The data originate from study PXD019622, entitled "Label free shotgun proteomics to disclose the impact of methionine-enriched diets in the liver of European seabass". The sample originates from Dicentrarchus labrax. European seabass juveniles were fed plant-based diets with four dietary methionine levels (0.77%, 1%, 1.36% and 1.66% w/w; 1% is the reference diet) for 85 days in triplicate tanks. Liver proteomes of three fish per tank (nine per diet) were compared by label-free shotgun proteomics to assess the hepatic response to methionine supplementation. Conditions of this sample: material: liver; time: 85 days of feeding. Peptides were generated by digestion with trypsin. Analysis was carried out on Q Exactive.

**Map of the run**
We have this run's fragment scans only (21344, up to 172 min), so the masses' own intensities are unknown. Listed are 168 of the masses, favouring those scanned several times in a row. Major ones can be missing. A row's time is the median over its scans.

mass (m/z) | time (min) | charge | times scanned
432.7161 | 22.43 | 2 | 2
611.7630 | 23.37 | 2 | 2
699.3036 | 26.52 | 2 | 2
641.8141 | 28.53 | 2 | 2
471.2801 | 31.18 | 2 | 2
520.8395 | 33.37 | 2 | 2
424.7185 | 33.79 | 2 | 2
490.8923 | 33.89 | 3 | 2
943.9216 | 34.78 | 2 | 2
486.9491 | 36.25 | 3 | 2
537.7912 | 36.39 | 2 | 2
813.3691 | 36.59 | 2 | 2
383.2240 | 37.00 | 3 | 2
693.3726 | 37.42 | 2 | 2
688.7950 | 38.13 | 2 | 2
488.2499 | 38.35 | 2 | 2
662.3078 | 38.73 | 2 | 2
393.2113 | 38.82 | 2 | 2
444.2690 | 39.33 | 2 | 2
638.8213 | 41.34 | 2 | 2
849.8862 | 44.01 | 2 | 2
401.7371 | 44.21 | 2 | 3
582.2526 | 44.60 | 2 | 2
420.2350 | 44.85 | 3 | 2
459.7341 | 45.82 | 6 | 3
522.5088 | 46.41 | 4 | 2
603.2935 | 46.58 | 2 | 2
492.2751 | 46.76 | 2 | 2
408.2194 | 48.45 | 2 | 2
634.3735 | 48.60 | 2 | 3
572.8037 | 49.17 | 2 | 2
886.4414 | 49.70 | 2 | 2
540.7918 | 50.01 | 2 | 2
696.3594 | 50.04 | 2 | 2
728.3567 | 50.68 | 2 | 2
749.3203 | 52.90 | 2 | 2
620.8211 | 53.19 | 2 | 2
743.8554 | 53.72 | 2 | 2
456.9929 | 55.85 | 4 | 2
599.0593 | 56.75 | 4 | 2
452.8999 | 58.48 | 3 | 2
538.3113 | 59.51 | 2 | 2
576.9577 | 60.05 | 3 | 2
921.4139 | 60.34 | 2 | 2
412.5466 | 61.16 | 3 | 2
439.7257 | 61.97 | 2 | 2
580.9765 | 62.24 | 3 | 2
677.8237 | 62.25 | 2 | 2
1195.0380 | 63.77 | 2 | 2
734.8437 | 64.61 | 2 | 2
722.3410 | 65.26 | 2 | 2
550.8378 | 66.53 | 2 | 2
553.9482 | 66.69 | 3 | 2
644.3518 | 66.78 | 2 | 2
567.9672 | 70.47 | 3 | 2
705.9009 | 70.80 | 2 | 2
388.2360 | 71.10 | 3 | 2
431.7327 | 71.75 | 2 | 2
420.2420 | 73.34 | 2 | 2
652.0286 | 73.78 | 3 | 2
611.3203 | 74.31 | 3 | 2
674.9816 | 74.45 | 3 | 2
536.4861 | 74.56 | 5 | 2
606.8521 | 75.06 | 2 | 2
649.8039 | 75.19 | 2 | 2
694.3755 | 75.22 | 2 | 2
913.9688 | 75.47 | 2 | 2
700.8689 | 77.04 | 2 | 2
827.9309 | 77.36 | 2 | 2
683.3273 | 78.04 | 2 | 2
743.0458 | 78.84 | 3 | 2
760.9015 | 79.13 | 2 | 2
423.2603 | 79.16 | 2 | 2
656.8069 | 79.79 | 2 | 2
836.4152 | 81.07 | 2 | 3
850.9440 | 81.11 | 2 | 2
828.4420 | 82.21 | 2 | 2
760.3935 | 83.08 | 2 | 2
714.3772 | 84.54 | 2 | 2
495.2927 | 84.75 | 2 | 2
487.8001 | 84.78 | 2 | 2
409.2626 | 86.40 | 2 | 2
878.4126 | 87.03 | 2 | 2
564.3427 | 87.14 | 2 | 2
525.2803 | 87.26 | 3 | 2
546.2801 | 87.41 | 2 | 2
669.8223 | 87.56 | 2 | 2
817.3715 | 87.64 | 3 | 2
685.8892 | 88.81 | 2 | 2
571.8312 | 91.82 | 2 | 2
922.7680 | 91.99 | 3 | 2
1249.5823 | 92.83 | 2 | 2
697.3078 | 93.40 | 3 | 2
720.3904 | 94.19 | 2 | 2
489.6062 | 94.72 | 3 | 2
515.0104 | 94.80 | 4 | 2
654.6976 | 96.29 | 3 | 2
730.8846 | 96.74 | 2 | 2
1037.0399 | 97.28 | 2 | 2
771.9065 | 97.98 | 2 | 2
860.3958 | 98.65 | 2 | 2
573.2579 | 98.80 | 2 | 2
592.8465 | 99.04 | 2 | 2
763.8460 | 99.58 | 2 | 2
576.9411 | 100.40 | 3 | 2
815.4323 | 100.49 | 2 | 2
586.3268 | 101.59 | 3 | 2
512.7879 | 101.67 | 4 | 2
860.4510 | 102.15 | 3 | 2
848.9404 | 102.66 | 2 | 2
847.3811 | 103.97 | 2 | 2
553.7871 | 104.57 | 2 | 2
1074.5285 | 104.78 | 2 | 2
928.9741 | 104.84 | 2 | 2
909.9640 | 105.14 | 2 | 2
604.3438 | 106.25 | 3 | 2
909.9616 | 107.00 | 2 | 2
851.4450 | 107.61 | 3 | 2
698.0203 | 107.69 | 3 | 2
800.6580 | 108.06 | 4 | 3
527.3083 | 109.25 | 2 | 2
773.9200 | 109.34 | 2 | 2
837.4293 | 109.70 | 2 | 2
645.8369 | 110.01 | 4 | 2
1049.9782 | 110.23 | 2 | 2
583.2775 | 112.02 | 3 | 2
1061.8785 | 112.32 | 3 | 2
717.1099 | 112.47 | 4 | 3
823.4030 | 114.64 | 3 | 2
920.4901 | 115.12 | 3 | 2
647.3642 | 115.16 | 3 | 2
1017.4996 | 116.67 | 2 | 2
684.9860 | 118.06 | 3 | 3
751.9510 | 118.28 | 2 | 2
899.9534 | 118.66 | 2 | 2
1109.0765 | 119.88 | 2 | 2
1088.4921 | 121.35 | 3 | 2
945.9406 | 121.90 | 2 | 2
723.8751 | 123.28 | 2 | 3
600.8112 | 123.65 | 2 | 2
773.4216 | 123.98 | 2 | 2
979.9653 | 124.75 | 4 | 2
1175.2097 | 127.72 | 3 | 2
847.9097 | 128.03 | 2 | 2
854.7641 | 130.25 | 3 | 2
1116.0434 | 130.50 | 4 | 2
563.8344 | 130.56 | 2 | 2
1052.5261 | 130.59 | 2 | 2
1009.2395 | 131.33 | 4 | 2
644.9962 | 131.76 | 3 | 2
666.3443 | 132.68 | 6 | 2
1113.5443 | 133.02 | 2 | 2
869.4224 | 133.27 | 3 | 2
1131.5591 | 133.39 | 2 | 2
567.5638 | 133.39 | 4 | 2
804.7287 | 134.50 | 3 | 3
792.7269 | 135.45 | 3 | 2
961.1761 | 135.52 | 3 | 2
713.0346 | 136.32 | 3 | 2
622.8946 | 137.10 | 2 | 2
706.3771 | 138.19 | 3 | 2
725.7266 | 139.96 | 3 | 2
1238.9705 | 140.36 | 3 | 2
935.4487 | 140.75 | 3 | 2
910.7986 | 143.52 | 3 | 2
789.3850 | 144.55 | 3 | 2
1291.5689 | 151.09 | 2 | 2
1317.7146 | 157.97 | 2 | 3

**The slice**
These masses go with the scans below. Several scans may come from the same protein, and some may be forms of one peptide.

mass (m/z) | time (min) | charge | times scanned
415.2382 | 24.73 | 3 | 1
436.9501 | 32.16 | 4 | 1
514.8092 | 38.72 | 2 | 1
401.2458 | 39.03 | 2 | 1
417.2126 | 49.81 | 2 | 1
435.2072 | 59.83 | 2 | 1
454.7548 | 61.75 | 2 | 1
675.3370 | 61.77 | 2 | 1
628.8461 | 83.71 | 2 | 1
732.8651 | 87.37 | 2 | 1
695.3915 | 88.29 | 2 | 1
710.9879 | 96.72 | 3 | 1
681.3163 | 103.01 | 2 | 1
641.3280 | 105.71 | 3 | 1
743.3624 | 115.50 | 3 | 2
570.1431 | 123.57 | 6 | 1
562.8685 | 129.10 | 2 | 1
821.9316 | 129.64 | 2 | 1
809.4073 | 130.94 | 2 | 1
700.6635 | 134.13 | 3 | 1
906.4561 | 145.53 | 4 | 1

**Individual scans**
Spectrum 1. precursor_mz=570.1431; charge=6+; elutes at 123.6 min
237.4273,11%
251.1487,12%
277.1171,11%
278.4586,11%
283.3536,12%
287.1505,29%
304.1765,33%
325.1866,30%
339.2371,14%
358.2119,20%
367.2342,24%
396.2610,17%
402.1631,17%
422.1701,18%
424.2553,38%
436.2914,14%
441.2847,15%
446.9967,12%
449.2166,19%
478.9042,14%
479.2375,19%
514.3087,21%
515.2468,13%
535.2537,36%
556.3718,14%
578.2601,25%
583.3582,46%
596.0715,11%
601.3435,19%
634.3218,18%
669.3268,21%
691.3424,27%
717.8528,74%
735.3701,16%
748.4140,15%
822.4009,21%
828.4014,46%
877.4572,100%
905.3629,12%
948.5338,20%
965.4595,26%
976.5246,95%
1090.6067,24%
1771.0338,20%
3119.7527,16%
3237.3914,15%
Top candidate: FRPLSFEVPKPLFPVAGVPMLQHHIEAC[Carbamidomethyl]AK (prob. 0.90)
Peak identities: [(449.2166, "y4"), (578.2601, "y5"), (691.3424, "y6"), (828.4014, "y7"), (965.4595, "y8"), (669.3268, "y11^2"), (717.8528, "y12^2"), (478.9042, "y12^3"), (304.1765, "b2"), (514.3087, "b4"), (601.3435, "b5"), (748.4140, "b6"), (877.4572, "b7"), (976.5246, "b8"), (287.1505, "b2-NH3"), (948.5338, "a8"), (251.1487, "HI internal"), (277.1171, "FE internal"), (325.1866, "PVAG internal"), (339.2371, "KPL internal"), (358.2119, "PLF internal"), (424.2553, "PVAGV internal"), (436.2914, "PKPL internal"), (583.3582, "PKPLF internal"), (479.2375, "y12^3 iso1")]

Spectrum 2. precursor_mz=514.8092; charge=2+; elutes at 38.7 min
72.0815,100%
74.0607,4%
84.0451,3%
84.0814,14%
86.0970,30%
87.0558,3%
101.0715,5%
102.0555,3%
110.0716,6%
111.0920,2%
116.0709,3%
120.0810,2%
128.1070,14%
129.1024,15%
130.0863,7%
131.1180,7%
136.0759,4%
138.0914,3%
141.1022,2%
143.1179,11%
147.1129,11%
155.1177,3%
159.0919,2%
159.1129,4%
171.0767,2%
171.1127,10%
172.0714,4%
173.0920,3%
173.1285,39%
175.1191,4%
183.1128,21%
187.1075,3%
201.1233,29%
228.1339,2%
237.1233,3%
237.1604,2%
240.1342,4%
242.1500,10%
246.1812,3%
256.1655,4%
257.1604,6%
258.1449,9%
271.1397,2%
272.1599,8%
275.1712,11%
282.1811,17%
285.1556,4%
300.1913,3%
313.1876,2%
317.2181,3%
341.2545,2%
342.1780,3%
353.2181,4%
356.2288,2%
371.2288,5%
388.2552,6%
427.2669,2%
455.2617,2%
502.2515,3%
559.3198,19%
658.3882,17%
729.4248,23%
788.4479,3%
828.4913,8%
Top candidate: VTVAVGNIQK (prob. 0.99)
Peak identities: [(147.1129, "y1"), (275.1712, "y2"), (388.2552, "y3"), (559.3198, "y5"), (658.3882, "y6"), (729.4248, "y7"), (828.4913, "y8"), (201.1233, "b2"), (300.1913, "b3"), (371.2288, "b4"), (129.1024, "y1-H2O"), (130.0863, "y1-NH3"), (257.1604, "y2-H2O"), (258.1449, "y2-NH3"), (183.1128, "b2-H2O"), (282.1811, "b3-H2O"), (353.2181, "b4-H2O"), (173.1285, "a2"), (143.1179, "VA-CO internal"), (171.1127, "VA internal"), (172.0714, "GN internal"), (228.1339, "NI internal"), (242.1500, "IQ internal"), (271.1397, "VGN internal"), (272.1599, "TVA internal"), (285.1556, "GNI internal"), (342.1780, "AVGN internal"), (72.0815, "imm V"), (74.0607, "imm T"), (84.0451, "imm Q-NH3"), (84.0814, "imm K-NH3"), (86.0970, "imm L/I"), (87.0558, "imm N"), (101.0715, "imm Q")]

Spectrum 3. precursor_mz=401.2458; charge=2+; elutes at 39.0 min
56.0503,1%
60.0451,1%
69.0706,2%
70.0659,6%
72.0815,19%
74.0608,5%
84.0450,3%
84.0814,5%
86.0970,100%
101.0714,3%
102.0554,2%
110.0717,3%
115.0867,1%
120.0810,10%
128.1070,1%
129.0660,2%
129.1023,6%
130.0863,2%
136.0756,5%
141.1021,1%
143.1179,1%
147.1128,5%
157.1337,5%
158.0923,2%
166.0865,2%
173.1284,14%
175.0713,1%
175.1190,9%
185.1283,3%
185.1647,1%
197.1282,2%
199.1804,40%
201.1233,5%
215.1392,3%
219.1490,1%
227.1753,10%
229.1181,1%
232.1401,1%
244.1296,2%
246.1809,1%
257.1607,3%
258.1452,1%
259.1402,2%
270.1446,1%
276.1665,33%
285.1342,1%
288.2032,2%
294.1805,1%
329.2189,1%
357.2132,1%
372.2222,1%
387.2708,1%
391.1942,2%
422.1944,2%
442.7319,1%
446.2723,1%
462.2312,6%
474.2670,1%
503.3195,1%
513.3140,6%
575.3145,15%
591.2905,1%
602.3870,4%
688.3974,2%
Top candidate: LIIADTR (prob. 0.99)
Peak identities: [(175.1190, "y1"), (276.1665, "y2"), (391.1942, "y3"), (462.2312, "y4"), (575.3145, "y5"), (688.3974, "y6"), (227.1753, "b2"), (158.0923, "y1-NH3"), (259.1402, "y2-NH3"), (199.1804, "a2"), (157.1337, "IA-CO internal"), (185.1283, "IA internal"), (74.0608, "imm T"), (86.0970, "imm L/I")]

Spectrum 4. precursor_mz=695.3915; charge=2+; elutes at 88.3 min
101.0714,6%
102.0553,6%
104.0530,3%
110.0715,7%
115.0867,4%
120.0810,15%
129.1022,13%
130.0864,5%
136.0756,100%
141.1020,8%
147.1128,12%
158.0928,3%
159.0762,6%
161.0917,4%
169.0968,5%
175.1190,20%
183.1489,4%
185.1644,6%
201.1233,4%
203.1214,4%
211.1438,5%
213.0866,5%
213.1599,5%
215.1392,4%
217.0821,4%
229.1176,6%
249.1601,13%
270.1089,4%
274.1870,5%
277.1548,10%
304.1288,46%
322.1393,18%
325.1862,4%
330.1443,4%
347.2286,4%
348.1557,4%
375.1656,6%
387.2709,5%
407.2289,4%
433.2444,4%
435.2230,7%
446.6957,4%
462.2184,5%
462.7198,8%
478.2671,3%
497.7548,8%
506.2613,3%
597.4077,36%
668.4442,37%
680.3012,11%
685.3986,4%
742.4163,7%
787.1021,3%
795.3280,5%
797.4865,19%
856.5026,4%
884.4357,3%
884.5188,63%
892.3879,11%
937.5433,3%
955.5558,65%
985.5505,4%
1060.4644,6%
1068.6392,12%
Top candidate: GTYLASEAPILVR (prob. 0.99)
Peak identities: [(175.1190, "y1"), (274.1870, "y2"), (387.2709, "y3"), (597.4077, "y5"), (668.4442, "y6"), (797.4865, "y7"), (884.5188, "y8"), (955.5558, "y9"), (1068.6392, "y10"), (159.0762, "b2"), (322.1393, "b3"), (435.2230, "b4"), (506.2613, "b5"), (158.0928, "y1-NH3"), (937.5433, "y9-H2O"), (304.1288, "b3-H2O"), (407.2289, "a4"), (478.2671, "a5"), (141.1020, "AP-CO internal"), (169.0968, "AP internal"), (183.1489, "PI-CO internal"), (185.1644, "LV-CO internal"), (211.1438, "PI internal"), (213.1599, "LV internal"), (217.0821, "SE internal"), (249.1601, "YL-CO internal"), (277.1548, "YL internal"), (102.0553, "imm E"), (136.0756, "imm Y")]

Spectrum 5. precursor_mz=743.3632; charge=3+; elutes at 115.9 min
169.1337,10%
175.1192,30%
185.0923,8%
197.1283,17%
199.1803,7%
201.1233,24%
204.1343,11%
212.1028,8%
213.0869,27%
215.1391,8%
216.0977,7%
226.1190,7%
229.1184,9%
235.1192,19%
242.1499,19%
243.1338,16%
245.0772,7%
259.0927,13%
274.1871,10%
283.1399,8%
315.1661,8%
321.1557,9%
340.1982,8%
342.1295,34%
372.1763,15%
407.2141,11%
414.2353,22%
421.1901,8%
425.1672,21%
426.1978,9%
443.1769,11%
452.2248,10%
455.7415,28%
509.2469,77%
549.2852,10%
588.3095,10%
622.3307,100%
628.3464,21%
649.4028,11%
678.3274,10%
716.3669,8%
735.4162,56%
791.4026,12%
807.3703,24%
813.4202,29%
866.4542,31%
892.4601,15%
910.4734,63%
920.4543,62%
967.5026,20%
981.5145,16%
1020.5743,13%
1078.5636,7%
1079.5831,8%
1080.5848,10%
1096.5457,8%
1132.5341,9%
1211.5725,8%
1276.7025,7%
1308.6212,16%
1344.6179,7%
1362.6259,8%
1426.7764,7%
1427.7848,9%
Top candidate: KC[Carbamidomethyl]FIEEIPDETMIIGNYR (prob. 0.99)
Peak identities: [(175.1192, "y1"), (452.2248, "y3"), (509.2469, "y4"), (622.3307, "y5"), (735.4162, "y6"), (866.4542, "y7"), (967.5026, "y8"), (1096.5457, "y9"), (1211.5725, "y10"), (1308.6212, "y11"), (549.2852, "b4"), (678.3274, "b5"), (807.3703, "b6"), (920.4543, "b7"), (1132.5341, "b9"), (1362.6259, "b11"), (321.1557, "y2-NH3"), (1344.6179, "b11-H2O"), (892.4601, "a7"), (185.0923, "PD-CO internal"), (213.0869, "PD internal"), (215.1391, "IE-CO internal"), (243.1338, "IE internal"), (245.0772, "DE internal"), (259.0927, "EE internal"), (342.1295, "PDE internal"), (372.1763, "IEE internal"), (421.1901, "C[Carbamidomethyl]FI internal"), (443.1769, "PDET internal")]

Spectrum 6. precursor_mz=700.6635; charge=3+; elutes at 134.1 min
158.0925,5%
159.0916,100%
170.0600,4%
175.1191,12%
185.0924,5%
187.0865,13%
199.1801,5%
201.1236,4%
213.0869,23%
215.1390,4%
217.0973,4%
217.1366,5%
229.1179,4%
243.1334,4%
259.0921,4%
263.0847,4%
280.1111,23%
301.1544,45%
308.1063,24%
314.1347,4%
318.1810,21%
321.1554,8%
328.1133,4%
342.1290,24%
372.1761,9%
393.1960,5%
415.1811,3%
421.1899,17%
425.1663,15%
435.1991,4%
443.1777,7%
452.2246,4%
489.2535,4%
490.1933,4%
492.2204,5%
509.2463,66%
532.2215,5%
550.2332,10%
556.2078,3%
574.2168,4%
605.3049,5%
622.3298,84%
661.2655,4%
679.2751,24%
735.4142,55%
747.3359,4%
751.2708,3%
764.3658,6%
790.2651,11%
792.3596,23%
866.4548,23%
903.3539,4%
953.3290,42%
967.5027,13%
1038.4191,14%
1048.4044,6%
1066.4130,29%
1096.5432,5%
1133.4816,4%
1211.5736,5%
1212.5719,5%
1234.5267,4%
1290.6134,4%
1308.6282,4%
Compared with scan 5, the neutral mass is about 128.10 Da lighter. The peaks in common include that scan's y4, y5, y6, y7, y8, y9, y10 and y11. Shifted by that mass: scan 5's b4 to 421.1899 (b3 here), b5 to 550.2332 (b4 here), b6 to 679.2751 (b5 here), b7 to 792.3596 (b6 here), b11 to 1234.5267 (b10 here).
Top candidate: C[Carbamidomethyl]FIEEIPDETMIIGNYR (prob. 0.99)
Peak identities: [(175.1191, "y1"), (452.2246, "y3"), (509.2463, "y4"), (622.3298, "y5"), (735.4142, "y6"), (866.4548, "y7"), (967.5027, "y8"), (1096.5432, "y9"), (1211.5736, "y10"), (1308.6282, "y11"), (308.1063, "b2"), (421.1899, "b3"), (550.2332, "b4"), (679.2751, "b5"), (792.3596, "b6"), (1133.4816, "b9"), (1234.5267, "b10"), (158.0925, "y1-NH3"), (321.1554, "y2-NH3"), (435.1991, "y3-NH3"), (492.2204, "y4-NH3"), (605.3049, "y5-NH3"), (1290.6134, "y11-H2O"), (532.2215, "b4-H2O"), (661.2655, "b5-H2O"), (280.1111, "a2"), (393.1960, "a3"), (764.3658, "a6"), (185.0924, "PD-CO internal"), (213.0869, "PD internal"), (215.1390, "IE-CO internal"), (243.1334, "IE internal"), (259.0921, "EE internal"), (342.1290, "PDE internal"), (372.1761, "IEE internal"), (443.1777, "PDET internal"), (574.2168, "PDETM internal"), (1212.5719, "y10 iso1")]

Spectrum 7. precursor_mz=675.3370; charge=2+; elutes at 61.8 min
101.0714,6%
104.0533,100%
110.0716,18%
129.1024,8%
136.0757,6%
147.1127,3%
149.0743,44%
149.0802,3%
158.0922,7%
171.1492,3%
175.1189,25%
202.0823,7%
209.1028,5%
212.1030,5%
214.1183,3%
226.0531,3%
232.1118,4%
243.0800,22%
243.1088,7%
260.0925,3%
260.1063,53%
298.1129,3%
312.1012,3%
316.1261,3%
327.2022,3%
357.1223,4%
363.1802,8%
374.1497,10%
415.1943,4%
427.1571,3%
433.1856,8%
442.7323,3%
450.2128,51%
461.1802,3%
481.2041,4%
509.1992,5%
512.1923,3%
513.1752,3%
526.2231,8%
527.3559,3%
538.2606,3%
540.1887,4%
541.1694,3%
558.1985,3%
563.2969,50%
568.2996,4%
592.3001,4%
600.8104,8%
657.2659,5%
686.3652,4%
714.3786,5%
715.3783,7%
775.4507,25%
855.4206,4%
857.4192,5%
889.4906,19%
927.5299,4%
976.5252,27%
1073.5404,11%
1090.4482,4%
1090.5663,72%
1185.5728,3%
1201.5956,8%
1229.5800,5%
Top candidate: MQNSNVLISGMR (prob. 0.99)
Peak identities: [(175.1189, "y1"), (363.1802, "y3"), (450.2128, "y4"), (563.2969, "y5"), (775.4507, "y7"), (889.4906, "y8"), (976.5252, "y9"), (1090.5663, "y10"), (260.1063, "b2"), (374.1497, "b3"), (461.1802, "b4"), (158.0922, "y1-NH3"), (433.1856, "y4-NH3"), (1073.5404, "y10-NH3"), (1201.5956, "y11-NH3"), (600.8104, "y11-H2O^2"), (243.0800, "b2-NH3"), (357.1223, "b3-NH3"), (558.1985, "b5-NH3"), (657.2659, "b6-NH3"), (232.1118, "a2"), (202.0823, "NS internal"), (214.1183, "NV internal"), (243.1088, "QN internal"), (298.1129, "NSN-H2O internal"), (316.1261, "NSN internal"), (327.2022, "NVL internal"), (415.1943, "NSNV internal"), (101.0714, "imm Q"), (104.0533, "imm M")]

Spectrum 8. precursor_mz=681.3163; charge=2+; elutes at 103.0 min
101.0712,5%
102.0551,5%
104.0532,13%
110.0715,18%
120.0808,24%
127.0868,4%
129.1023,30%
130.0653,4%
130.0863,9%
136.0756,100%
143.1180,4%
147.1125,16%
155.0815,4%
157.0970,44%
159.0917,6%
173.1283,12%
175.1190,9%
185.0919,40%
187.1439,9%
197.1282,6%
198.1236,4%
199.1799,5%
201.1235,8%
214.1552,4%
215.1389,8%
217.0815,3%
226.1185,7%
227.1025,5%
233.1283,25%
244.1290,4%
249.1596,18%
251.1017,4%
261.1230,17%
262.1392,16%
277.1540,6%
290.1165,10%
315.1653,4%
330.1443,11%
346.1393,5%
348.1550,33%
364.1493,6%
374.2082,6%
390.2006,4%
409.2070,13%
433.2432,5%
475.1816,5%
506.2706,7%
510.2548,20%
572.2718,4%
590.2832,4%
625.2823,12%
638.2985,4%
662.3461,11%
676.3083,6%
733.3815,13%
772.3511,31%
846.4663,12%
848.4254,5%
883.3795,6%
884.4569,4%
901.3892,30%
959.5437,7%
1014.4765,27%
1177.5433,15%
Top candidate: SPYLEFDTFDK (prob. 0.99)
Peak identities: [(147.1125, "y1"), (262.1392, "y2"), (409.2070, "y3"), (510.2548, "y4"), (625.2823, "y5"), (772.3511, "y6"), (901.3892, "y7"), (1014.4765, "y8"), (1177.5433, "y9"), (185.0919, "b2"), (348.1550, "b3"), (590.2832, "b5"), (129.1023, "y1-H2O"), (130.0863, "y1-NH3"), (244.1290, "y2-H2O"), (883.3795, "y7-H2O"), (330.1443, "b3-H2O"), (572.2718, "b5-H2O"), (157.0970, "a2"), (217.0815, "DT internal"), (233.1283, "PY-CO internal"), (249.1596, "YL-CO internal"), (261.1230, "PY internal"), (277.1540, "YL internal"), (346.1393, "FDT-H2O internal"), (364.1493, "FDT internal"), (374.2082, "PYL internal"), (390.2006, "LEF internal"), (102.0551, "imm E"), (120.0808, "imm F"), (136.0756, "imm Y")]

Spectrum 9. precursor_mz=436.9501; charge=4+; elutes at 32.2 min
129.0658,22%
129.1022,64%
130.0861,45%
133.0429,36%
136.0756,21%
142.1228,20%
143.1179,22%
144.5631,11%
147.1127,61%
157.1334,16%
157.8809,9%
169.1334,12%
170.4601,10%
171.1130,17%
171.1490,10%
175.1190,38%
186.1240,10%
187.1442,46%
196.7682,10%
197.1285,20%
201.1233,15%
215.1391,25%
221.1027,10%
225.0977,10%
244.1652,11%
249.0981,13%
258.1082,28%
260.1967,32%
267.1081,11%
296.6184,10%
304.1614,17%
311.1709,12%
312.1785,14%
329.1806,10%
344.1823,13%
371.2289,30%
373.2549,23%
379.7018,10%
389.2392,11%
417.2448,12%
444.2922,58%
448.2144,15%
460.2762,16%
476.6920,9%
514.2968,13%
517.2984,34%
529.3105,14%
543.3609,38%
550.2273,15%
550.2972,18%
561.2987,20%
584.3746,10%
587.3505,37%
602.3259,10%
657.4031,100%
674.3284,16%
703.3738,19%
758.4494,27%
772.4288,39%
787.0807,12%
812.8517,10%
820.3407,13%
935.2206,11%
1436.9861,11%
Top candidate: VEHGEMHC[Carbamidomethyl]FTGAEIK (prob. 0.90)
Peak identities: [(147.1127, "y1"), (260.1967, "y2"), (389.2392, "y3"), (460.2762, "y4"), (517.2984, "y5"), (820.3407, "b7"), (129.1022, "y1-H2O"), (130.0861, "y1-NH3"), (371.2289, "y3-H2O"), (201.1233, "a2"), (133.0429, "imm C(cam)")]
Probable second peptide in the scan: LTNVAVVR (2+, m/z 436.27): y1 175.1190, b2 215.1391, b3 329.1806, y3 373.2549, y4 444.2922, y5 543.3609, y6 657.4031, y7 758.4494

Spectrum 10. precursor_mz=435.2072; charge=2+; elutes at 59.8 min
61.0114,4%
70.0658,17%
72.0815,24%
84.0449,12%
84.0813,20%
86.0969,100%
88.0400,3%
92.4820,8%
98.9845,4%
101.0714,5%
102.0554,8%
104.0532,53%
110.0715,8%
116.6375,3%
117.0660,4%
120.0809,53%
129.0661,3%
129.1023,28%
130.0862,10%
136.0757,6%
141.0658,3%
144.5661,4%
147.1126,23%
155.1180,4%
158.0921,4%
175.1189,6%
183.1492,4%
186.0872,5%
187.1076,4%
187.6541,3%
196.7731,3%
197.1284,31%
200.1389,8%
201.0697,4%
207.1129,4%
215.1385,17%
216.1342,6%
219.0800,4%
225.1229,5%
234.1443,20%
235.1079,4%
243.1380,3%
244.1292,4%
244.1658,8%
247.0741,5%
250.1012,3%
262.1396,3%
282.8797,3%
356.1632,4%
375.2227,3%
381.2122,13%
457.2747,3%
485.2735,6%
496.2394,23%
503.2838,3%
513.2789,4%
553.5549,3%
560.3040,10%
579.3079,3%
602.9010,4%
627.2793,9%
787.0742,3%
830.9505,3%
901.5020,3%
Top candidate: ELMDFSK (prob. 0.99)
Peak identities: [(147.1126, "y1"), (234.1443, "y2"), (381.2122, "y3"), (496.2394, "y4"), (627.2793, "y5"), (129.1023, "y1-H2O"), (130.0862, "y1-NH3"), (216.1342, "y2-H2O"), (225.1229, "b2-H2O"), (356.1632, "b3-H2O"), (102.0554, "a1"), (215.1385, "a2"), (207.1129, "FS-CO internal"), (219.0800, "MD-CO internal"), (235.1079, "FS internal"), (247.0741, "MD internal"), (84.0449, "imm E-H2O"), (84.0813, "imm K-NH3"), (86.0969, "imm L/I"), (88.0400, "imm D"), (104.0532, "imm M"), (120.0809, "imm F")]

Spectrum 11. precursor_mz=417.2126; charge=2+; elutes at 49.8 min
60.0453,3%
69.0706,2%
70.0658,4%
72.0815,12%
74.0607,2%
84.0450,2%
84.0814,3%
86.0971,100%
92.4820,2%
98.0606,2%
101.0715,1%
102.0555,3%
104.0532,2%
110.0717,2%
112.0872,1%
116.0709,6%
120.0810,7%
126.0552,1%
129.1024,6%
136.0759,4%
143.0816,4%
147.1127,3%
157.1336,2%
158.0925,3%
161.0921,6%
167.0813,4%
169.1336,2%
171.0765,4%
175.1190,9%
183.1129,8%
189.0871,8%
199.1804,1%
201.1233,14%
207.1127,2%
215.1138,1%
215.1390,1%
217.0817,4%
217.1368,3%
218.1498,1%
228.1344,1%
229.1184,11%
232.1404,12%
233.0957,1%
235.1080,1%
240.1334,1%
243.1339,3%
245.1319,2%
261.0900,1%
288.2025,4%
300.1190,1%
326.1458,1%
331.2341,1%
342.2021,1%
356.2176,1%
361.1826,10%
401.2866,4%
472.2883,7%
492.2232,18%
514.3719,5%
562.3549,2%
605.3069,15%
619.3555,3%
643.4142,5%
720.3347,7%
Top candidate: LDIMEGR (prob. 0.99)
Peak identities: [(175.1190, "y1"), (232.1404, "y2"), (361.1826, "y3"), (492.2232, "y4"), (605.3069, "y5"), (720.3347, "y6"), (229.1184, "b2"), (342.2021, "b3"), (158.0925, "y1-NH3"), (215.1138, "y2-NH3"), (201.1233, "a2"), (217.1368, "IM-CO internal"), (233.0957, "ME-CO internal"), (245.1319, "IM internal"), (261.0900, "ME internal"), (84.0450, "imm E-H2O"), (86.0971, "imm L/I"), (102.0555, "imm E"), (104.0532, "imm M"), (112.0872, "imm R-NH3")]

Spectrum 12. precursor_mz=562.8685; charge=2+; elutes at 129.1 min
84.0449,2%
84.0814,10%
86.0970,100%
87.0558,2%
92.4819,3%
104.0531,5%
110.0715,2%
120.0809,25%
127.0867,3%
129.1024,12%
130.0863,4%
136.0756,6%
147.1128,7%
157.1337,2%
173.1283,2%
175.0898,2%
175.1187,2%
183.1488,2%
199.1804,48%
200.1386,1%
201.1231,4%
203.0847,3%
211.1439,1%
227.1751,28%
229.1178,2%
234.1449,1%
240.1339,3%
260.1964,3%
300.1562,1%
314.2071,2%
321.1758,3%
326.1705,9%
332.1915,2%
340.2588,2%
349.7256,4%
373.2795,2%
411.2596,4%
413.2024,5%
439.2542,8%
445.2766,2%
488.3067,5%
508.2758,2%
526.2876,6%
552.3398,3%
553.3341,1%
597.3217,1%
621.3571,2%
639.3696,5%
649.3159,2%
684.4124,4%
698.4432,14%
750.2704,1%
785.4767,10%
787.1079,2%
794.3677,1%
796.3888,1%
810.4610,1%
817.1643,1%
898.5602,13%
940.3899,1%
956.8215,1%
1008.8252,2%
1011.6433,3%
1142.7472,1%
Top candidate: ILLSPIDILK (prob. 0.99)
Peak identities: [(147.1128, "y1"), (260.1964, "y2"), (373.2795, "y3"), (488.3067, "y4"), (698.4432, "y6"), (349.7256, "y6^2"), (785.4767, "y7"), (898.5602, "y8"), (1011.6433, "y9"), (227.1751, "b2"), (340.2588, "b3"), (129.1024, "y1-H2O"), (130.0863, "y1-NH3"), (199.1804, "a2"), (173.1283, "LS-CO internal"), (183.1488, "PI-CO internal"), (201.1231, "LS internal"), (211.1439, "PI internal"), (229.1178, "ID internal"), (314.2071, "LLS internal"), (326.1705, "PID internal"), (411.2596, "LLSP internal"), (413.2024, "SPID internal"), (439.2542, "PIDI internal"), (552.3398, "PIDIL internal"), (84.0814, "imm K-NH3"), (86.0970, "imm L/I")]

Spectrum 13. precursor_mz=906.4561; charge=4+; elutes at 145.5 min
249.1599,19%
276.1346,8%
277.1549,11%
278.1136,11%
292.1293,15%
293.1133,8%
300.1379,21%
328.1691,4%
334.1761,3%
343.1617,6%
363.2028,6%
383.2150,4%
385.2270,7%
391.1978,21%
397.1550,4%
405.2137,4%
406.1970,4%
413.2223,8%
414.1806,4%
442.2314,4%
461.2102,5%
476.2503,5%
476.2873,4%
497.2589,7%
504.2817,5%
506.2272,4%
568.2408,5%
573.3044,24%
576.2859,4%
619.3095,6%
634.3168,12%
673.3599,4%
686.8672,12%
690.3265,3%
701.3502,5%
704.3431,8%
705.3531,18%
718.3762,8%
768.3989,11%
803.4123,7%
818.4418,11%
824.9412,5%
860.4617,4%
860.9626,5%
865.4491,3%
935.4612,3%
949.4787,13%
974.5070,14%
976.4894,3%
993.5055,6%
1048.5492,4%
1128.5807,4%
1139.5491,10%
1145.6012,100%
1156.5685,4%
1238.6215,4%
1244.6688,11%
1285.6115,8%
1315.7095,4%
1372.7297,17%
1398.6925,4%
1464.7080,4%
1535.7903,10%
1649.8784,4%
Top candidate: LYNLDVFQYELYNPMALYGAVPVMLAHNAHR (prob. 0.99)
Peak identities: [(383.2150, "y3"), (497.2589, "y4"), (634.3168, "y5"), (705.3531, "y6"), (818.4418, "y7"), (949.4787, "y8"), (1048.5492, "y9"), (1145.6012, "y10"), (573.3044, "y10^2"), (1244.6688, "y11"), (1315.7095, "y12"), (1372.7297, "y13"), (686.8672, "y13^2"), (1535.7903, "y14"), (768.3989, "y14^2"), (824.9412, "y15^2"), (860.4617, "y16^2"), (974.5070, "y18^2"), (277.1549, "b2"), (391.1978, "b3"), (504.2817, "b4"), (619.3095, "b5"), (718.3762, "b6"), (865.4491, "b7"), (993.5055, "b8"), (1156.5685, "b9"), (1285.6115, "b10"), (1398.6925, "b11"), (1128.5807, "y10-NH3"), (701.3502, "b6-NH3"), (1139.5491, "b9-NH3"), (249.1599, "a2"), (363.2028, "a3"), (476.2873, "a4"), (276.1346, "FQ internal"), (278.1136, "YN internal"), (292.1293, "QY internal"), (293.1133, "YE internal"), (300.1379, "PMA internal"), (328.1691, "PVM internal"), (334.1761, "LYG internal"), (343.1617, "NLD internal"), (405.2137, "ALYG internal"), (406.1970, "YEL internal"), (413.2223, "PMAL internal"), (414.1806, "NPMA internal"), (442.2314, "NLDV internal"), (506.2272, "YNLD internal"), (568.2408, "FQYE internal"), (576.2859, "PMALY internal"), (860.9626, "y16^2 iso1")]

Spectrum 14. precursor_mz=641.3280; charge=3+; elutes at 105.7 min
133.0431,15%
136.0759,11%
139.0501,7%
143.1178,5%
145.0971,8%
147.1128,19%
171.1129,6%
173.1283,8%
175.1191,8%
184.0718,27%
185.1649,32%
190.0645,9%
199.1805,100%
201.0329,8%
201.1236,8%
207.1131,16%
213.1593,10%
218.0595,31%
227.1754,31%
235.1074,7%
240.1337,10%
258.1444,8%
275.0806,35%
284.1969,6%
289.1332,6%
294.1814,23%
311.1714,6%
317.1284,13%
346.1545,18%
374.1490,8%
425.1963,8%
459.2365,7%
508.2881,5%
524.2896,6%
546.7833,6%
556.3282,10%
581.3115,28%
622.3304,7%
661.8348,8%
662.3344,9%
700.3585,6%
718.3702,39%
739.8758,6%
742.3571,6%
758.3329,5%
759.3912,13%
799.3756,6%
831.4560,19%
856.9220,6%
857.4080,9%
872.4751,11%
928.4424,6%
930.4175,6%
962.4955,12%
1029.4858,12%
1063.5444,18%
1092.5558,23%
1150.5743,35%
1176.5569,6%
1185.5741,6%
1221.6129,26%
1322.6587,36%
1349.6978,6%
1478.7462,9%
Top candidate: ILGC[Carbamidomethyl]GVTASTMLHGMVFK (prob. 0.99)
Peak identities: [(147.1128, "y1"), (294.1814, "y2"), (524.2896, "y4"), (581.3115, "y5"), (718.3702, "y6"), (831.4560, "y7"), (962.4955, "y8"), (1063.5444, "y9"), (1150.5743, "y10"), (1221.6129, "y11"), (1322.6587, "y12"), (661.8348, "y12^2"), (1478.7462, "y14"), (739.8758, "y14^2"), (227.1754, "b2"), (284.1969, "b3"), (662.3344, "b13-H2O^2"), (199.1805, "a2"), (143.1178, "LG-CO internal"), (171.1129, "LG internal"), (173.1283, "VT-CO internal"), (190.0645, "GC[Carbamidomethyl]-CO internal"), (201.1236, "VT internal"), (218.0595, "GC[Carbamidomethyl] internal"), (240.1337, "GVT-H2O internal"), (258.1444, "GVT internal"), (275.0806, "GC[Carbamidomethyl]G internal"), (317.1284, "C[Carbamidomethyl]GV internal"), (374.1490, "GC[Carbamidomethyl]GV internal"), (425.1963, "HGMV internal"), (133.0431, "imm C(cam)")]

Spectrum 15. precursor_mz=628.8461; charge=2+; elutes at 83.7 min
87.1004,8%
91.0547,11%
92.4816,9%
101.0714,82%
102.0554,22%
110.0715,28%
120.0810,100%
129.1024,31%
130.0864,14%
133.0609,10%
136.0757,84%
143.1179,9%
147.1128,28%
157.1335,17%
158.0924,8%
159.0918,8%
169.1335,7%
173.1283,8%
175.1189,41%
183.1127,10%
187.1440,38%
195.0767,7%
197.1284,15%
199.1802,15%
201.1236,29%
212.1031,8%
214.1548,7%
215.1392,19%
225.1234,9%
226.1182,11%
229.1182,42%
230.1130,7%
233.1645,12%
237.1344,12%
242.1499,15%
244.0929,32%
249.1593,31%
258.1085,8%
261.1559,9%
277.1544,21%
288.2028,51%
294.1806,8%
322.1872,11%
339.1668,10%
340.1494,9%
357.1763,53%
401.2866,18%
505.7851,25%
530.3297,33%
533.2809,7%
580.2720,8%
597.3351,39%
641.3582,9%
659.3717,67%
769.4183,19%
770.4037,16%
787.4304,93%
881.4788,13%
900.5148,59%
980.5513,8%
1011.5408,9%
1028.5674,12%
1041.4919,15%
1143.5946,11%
Top candidate: LDQLQEELLR (prob. 0.99)
Peak identities: [(175.1189, "y1"), (288.2028, "y2"), (401.2866, "y3"), (530.3297, "y4"), (659.3717, "y5"), (787.4304, "y6"), (900.5148, "y7"), (1028.5674, "y8"), (1143.5946, "y9"), (229.1182, "b2"), (357.1763, "b3"), (158.0924, "y1-NH3"), (641.3582, "y5-H2O"), (769.4183, "y6-H2O"), (770.4037, "y6-NH3"), (1011.5408, "y8-NH3"), (505.7851, "y8-H2O^2"), (339.1668, "b3-H2O"), (340.1494, "b3-NH3"), (201.1236, "a2"), (214.1548, "QL-CO internal"), (230.1130, "QE-CO internal"), (242.1499, "QL internal"), (244.0929, "DQ internal"), (258.1085, "QE internal"), (101.0714, "imm Q"), (102.0554, "imm E")]

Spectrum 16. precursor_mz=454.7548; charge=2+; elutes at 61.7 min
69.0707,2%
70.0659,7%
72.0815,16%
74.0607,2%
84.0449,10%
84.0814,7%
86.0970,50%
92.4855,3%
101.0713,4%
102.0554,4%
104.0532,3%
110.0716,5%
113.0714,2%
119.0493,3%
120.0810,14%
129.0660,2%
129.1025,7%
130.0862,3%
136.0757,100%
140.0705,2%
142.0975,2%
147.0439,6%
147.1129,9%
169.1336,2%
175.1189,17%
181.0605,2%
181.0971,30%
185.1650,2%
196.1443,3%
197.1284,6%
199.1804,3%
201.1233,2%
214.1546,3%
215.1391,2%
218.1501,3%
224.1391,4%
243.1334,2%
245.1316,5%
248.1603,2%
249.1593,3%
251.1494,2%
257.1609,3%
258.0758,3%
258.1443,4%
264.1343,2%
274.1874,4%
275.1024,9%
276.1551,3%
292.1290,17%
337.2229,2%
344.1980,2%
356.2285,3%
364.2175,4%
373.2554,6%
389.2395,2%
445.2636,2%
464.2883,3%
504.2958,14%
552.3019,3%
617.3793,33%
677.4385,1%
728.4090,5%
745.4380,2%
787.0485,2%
Top candidate: YQLMVVR (prob. 0.99)
Peak identities: [(175.1189, "y1"), (274.1874, "y2"), (373.2554, "y3"), (504.2958, "y4"), (617.3793, "y5"), (745.4380, "y6"), (292.1290, "b2"), (257.1609, "y2-NH3"), (356.2285, "y3-NH3"), (728.4090, "y6-NH3"), (275.1024, "b2-NH3"), (264.1343, "a2"), (245.1316, "LM internal"), (344.1980, "LMV internal"), (72.0815, "imm V"), (84.0449, "imm Q-NH3"), (86.0970, "imm L/I"), (101.0713, "imm Q"), (104.0532, "imm M"), (136.0757, "imm Y")]

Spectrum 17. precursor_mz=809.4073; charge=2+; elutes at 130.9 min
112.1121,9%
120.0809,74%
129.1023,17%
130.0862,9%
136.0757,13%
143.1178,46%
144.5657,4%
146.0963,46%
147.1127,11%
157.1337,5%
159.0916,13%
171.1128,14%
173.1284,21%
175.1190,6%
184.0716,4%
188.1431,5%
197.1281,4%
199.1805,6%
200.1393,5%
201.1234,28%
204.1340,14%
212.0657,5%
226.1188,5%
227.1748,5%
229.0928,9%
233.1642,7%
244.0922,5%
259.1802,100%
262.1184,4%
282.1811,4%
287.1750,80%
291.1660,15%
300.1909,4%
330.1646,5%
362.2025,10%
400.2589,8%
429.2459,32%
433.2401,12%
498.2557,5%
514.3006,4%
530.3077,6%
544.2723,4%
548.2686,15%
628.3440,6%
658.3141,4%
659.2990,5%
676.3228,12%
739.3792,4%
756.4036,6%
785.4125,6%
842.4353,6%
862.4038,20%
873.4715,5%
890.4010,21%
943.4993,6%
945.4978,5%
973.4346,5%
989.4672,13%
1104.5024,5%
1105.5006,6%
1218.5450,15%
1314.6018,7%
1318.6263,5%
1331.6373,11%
Top candidate: SIVTDLVSQMDPQGK (prob. 0.90)
Peak identities: [(147.1127, "y1"), (204.1340, "y2"), (429.2459, "y4"), (544.2723, "y5"), (890.4010, "y8"), (989.4672, "y9"), (1318.6263, "y12"), (201.1234, "b2"), (300.1909, "b3"), (943.4993, "b9"), (129.1023, "y1-H2O"), (130.0862, "y1-NH3"), (282.1811, "b3-H2O"), (498.2557, "b5-H2O"), (173.1284, "a2"), (330.1646, "TDL internal")]

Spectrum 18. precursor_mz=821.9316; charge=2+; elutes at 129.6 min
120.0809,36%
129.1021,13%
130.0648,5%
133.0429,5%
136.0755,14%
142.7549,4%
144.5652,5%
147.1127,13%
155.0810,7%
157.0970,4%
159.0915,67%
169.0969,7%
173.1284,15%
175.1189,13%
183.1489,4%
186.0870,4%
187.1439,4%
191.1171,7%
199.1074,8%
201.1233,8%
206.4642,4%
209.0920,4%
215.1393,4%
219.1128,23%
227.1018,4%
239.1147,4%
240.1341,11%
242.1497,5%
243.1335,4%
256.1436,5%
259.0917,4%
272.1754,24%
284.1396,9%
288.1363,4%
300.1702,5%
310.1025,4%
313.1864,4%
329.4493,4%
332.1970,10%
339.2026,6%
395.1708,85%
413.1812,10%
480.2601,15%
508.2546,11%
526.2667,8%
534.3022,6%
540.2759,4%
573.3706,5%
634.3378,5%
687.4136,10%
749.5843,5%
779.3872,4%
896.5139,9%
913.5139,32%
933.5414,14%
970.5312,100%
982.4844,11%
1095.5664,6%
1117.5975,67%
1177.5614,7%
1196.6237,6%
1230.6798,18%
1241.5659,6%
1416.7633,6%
Top candidate: EPWLFGPENTALIR (prob. 0.99)
Peak identities: [(175.1189, "y1"), (573.3706, "y5"), (687.4136, "y6"), (913.5139, "y8"), (970.5312, "y9"), (1117.5975, "y10"), (1230.6798, "y11"), (1416.7633, "y12"), (227.1018, "b2"), (413.1812, "b3"), (526.2667, "b4"), (209.0920, "b2-H2O"), (395.1708, "b3-H2O"), (508.2546, "b4-H2O"), (199.1074, "a2"), (155.0810, "GP internal"), (256.1436, "PW-CO internal"), (272.1754, "WL-CO internal"), (284.1396, "PW internal"), (300.1702, "WL internal"), (120.0809, "imm F"), (159.0915, "imm W")]

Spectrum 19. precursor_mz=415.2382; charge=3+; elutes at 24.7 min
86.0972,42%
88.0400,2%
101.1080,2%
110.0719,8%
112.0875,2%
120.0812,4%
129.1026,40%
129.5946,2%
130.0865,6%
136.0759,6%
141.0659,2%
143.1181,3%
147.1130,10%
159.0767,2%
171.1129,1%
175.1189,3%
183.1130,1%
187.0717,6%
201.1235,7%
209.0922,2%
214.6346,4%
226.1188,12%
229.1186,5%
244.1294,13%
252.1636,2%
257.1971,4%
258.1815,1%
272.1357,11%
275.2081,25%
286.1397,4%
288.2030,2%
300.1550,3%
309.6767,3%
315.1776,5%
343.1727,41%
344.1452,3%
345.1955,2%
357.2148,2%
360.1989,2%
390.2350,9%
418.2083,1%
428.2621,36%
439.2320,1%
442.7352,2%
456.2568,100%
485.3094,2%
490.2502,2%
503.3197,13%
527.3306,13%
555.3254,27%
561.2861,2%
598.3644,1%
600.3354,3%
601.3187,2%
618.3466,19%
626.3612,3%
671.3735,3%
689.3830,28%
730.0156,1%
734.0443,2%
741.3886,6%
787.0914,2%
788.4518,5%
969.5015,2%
Top candidate: RDAIVADLDKK (prob. 0.99)
Peak identities: [(147.1130, "y1"), (275.2081, "y2"), (390.2350, "y3"), (503.3197, "y4"), (252.1636, "y4^2"), (618.3466, "y5"), (309.6767, "y5^2"), (689.3830, "y6"), (345.1955, "y6^2"), (788.4518, "y7"), (272.1357, "b2"), (343.1727, "b3"), (456.2568, "b4"), (555.3254, "b5"), (626.3612, "b6"), (741.3886, "b7"), (969.5015, "b9"), (129.1026, "y1-H2O"), (130.0865, "y1-NH3"), (257.1971, "y2-H2O"), (258.1815, "y2-NH3"), (129.5946, "y2-NH3^2"), (485.3094, "y4-H2O"), (600.3354, "y5-H2O"), (601.3187, "y5-NH3"), (671.3735, "y6-H2O"), (439.2320, "b4-NH3"), (315.1776, "a3"), (428.2621, "a4"), (527.3306, "a5"), (598.3644, "a6"), (143.1181, "VA-CO internal"), (159.0767, "DA-CO internal"), (171.1129, "VA internal"), (187.0717, "DA internal"), (201.1235, "DL-CO internal"), (229.1186, "DL internal"), (244.1294, "DK internal"), (286.1397, "VAD internal"), (300.1550, "DAI internal"), (344.1452, "DLD internal"), (357.2148, "LDK internal"), (86.0972, "imm L/I"), (88.0400, "imm D"), (101.1080, "imm K"), (112.0875, "imm R-NH3")]

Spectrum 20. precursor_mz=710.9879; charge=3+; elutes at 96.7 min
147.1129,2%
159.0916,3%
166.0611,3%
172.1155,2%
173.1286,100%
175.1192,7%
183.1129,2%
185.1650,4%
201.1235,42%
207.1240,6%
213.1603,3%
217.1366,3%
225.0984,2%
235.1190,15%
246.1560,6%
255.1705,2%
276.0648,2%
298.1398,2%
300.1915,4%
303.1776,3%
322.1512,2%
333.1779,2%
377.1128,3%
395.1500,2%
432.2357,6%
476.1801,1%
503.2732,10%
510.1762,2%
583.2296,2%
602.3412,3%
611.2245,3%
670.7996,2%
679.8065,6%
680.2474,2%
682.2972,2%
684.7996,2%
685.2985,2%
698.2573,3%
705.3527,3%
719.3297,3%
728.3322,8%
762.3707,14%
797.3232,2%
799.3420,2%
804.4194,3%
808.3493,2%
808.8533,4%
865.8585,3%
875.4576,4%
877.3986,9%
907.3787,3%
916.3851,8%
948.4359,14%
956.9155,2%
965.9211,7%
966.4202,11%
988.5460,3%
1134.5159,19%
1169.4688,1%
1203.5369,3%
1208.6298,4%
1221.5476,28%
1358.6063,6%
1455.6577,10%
Top candidate: SLVTDC[Carbamidomethyl]PHSWADC[Carbamidomethyl]VAWAR (prob. 0.99)
Peak identities: [(175.1192, "y1"), (246.1560, "y2"), (432.2357, "y3"), (503.2732, "y4"), (602.3412, "y5"), (762.3707, "y6"), (877.3986, "y7"), (948.4359, "y8"), (1134.5159, "y9"), (1221.5476, "y10"), (1358.6063, "y11"), (679.8065, "y11^2"), (1455.6577, "y12"), (728.3322, "y12^2"), (808.3493, "y13^2"), (865.8585, "y14^2"), (916.3851, "y15^2"), (965.9211, "y16^2"), (201.1235, "b2"), (300.1915, "b3"), (685.2985, "b12^2"), (1203.5369, "y10-H2O"), (670.7996, "y11-H2O^2"), (719.3297, "y12-H2O^2"), (799.3420, "y13-H2O^2"), (907.3787, "y15-H2O^2"), (956.9155, "y16-H2O^2"), (183.1129, "b2-H2O"), (173.1286, "a2"), (207.1240, "PH-CO internal"), (225.0984, "HS internal"), (235.1190, "PH internal"), (276.0648, "DC[Carbamidomethyl] internal"), (322.1512, "PHS internal"), (377.1128, "TDC[Carbamidomethyl] internal"), (395.1500, "C[Carbamidomethyl]PH internal"), (476.1801, "VTDC[Carbamidomethyl] internal"), (510.1762, "DC[Carbamidomethyl]PH internal"), (159.0916, "imm W"), (808.8533, "y13^2 iso1"), (966.4202, "y16^2 iso1")]
Probable second peptide in the scan: LVGYLAVSLSDQR (2+, m/z 710.89): b2 213.1603, y2 303.1776, y6 705.3527, y7 804.4194, y8 875.4576, y9 988.5460, y11 1208.6298

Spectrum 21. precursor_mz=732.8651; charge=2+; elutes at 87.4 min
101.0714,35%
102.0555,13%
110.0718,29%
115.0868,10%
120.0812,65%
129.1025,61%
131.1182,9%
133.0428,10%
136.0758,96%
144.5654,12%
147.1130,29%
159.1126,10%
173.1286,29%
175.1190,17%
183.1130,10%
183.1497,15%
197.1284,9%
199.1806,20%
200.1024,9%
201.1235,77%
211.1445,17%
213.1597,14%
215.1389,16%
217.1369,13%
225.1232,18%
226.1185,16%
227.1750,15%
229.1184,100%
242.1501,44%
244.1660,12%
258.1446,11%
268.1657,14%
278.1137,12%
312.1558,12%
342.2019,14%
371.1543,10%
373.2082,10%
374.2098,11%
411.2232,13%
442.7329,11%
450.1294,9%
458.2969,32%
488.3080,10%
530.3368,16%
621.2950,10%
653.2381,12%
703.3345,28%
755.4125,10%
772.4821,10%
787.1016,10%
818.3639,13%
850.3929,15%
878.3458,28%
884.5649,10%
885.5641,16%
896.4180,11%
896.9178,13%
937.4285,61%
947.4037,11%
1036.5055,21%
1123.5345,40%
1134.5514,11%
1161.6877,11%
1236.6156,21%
Top candidate: unknown

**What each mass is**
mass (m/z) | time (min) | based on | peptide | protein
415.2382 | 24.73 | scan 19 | RDAIVADLDKK | Coatomer subunit epsilon (A0A8C4HGC4)
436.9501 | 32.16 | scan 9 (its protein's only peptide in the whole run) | VEHGEMHC[Carbamidomethyl]FTGAEIK | si:ch211-198a12.6 (rests on one peptide)
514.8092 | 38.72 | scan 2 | VTVAVGNIQK | EGF-like domain-containing protein (A0A8C4H5Z3)
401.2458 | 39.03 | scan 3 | LIIADTR | E1 ubiquitin-activating enzyme (A0A8C4HKC1)
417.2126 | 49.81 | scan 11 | LDIMEGR | ganabb
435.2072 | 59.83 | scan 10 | ELMDFSK | cct8
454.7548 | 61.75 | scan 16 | YQLMVVR | cct8
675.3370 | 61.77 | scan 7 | MQNSNVLISGMR | E1 ubiquitin-activating enzyme (A0A8C4HKC1)
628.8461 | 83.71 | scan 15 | LDQLQEELLR | opa1
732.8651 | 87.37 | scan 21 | not assigned | -
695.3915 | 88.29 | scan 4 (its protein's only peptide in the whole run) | GTYLASEAPILVR | mrpl24 (rests on one peptide)
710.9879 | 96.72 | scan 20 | SLVTDC[Carbamidomethyl]PHSWADC[Carbamidomethyl]VAWAR | E1 ubiquitin-activating enzyme (A0A8C4HKC1)
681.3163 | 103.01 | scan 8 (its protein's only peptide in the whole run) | SPYLEFDTFDK | Ribosome quality control complex subunit NEMF (A0A8C4E9Y6) (rests on one peptide)
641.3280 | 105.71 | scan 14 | ILGC[Carbamidomethyl]GVTASTMLHGMVFK | cct8
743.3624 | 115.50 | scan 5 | KC[Carbamidomethyl]FIEEIPDETMIIGNYR | GOLD domain-containing protein (A0A8P4KFT0)
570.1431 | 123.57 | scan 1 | FRPLSFEVPKPLFPVAGVPMLQHHIEAC[Carbamidomethyl]AK | gmppaa
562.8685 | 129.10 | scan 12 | ILLSPIDILK | fdxr
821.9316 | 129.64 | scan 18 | EPWLFGPENTALIR | ganabb
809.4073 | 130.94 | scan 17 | SIVTDLVSQMDPQGK | opa1
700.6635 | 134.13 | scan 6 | C[Carbamidomethyl]FIEEIPDETMIIGNYR | GOLD domain-containing protein (A0A8P4KFT0)
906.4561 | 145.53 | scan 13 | LYNLDVFQYELYNPMALYGAVPVMLAHNAHR | ganabb

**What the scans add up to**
- Scans 3, 7 and 20: 3 peptides of E1 ubiquitin-activating enzyme (A0A8C4HKC1). These scans cover residues 96-107, 212-218 and 720-737 of its 1083 residues.
- Scans 5 and 6: 2 peptides of GOLD domain-containing protein (LOC127374617, A0A8P4KFT0). These scans cover residues 36-53 of its 223 residues.
- Scans 10, 14 and 16: 3 peptides of T-complex protein 1 subunit theta (cct8, A0A8C4F819). These scans cover residues 253-270, 310-316 and 354-360 of its 592 residues.
- Scans 11, 13 and 18: 3 peptides of Neutral alpha-glucosidase AB (ganabb, A0A8P4GE01). These scans cover residues 157-163, 294-324 and 699-712 of its 957 residues.
- Scans 15 and 17: 2 peptides of Dynamin-like GTPase OPA1, mitochondrial (opa1, A0A8C4FBA7). These scans cover residues 291-300 and 522-536 of its 1036 residues.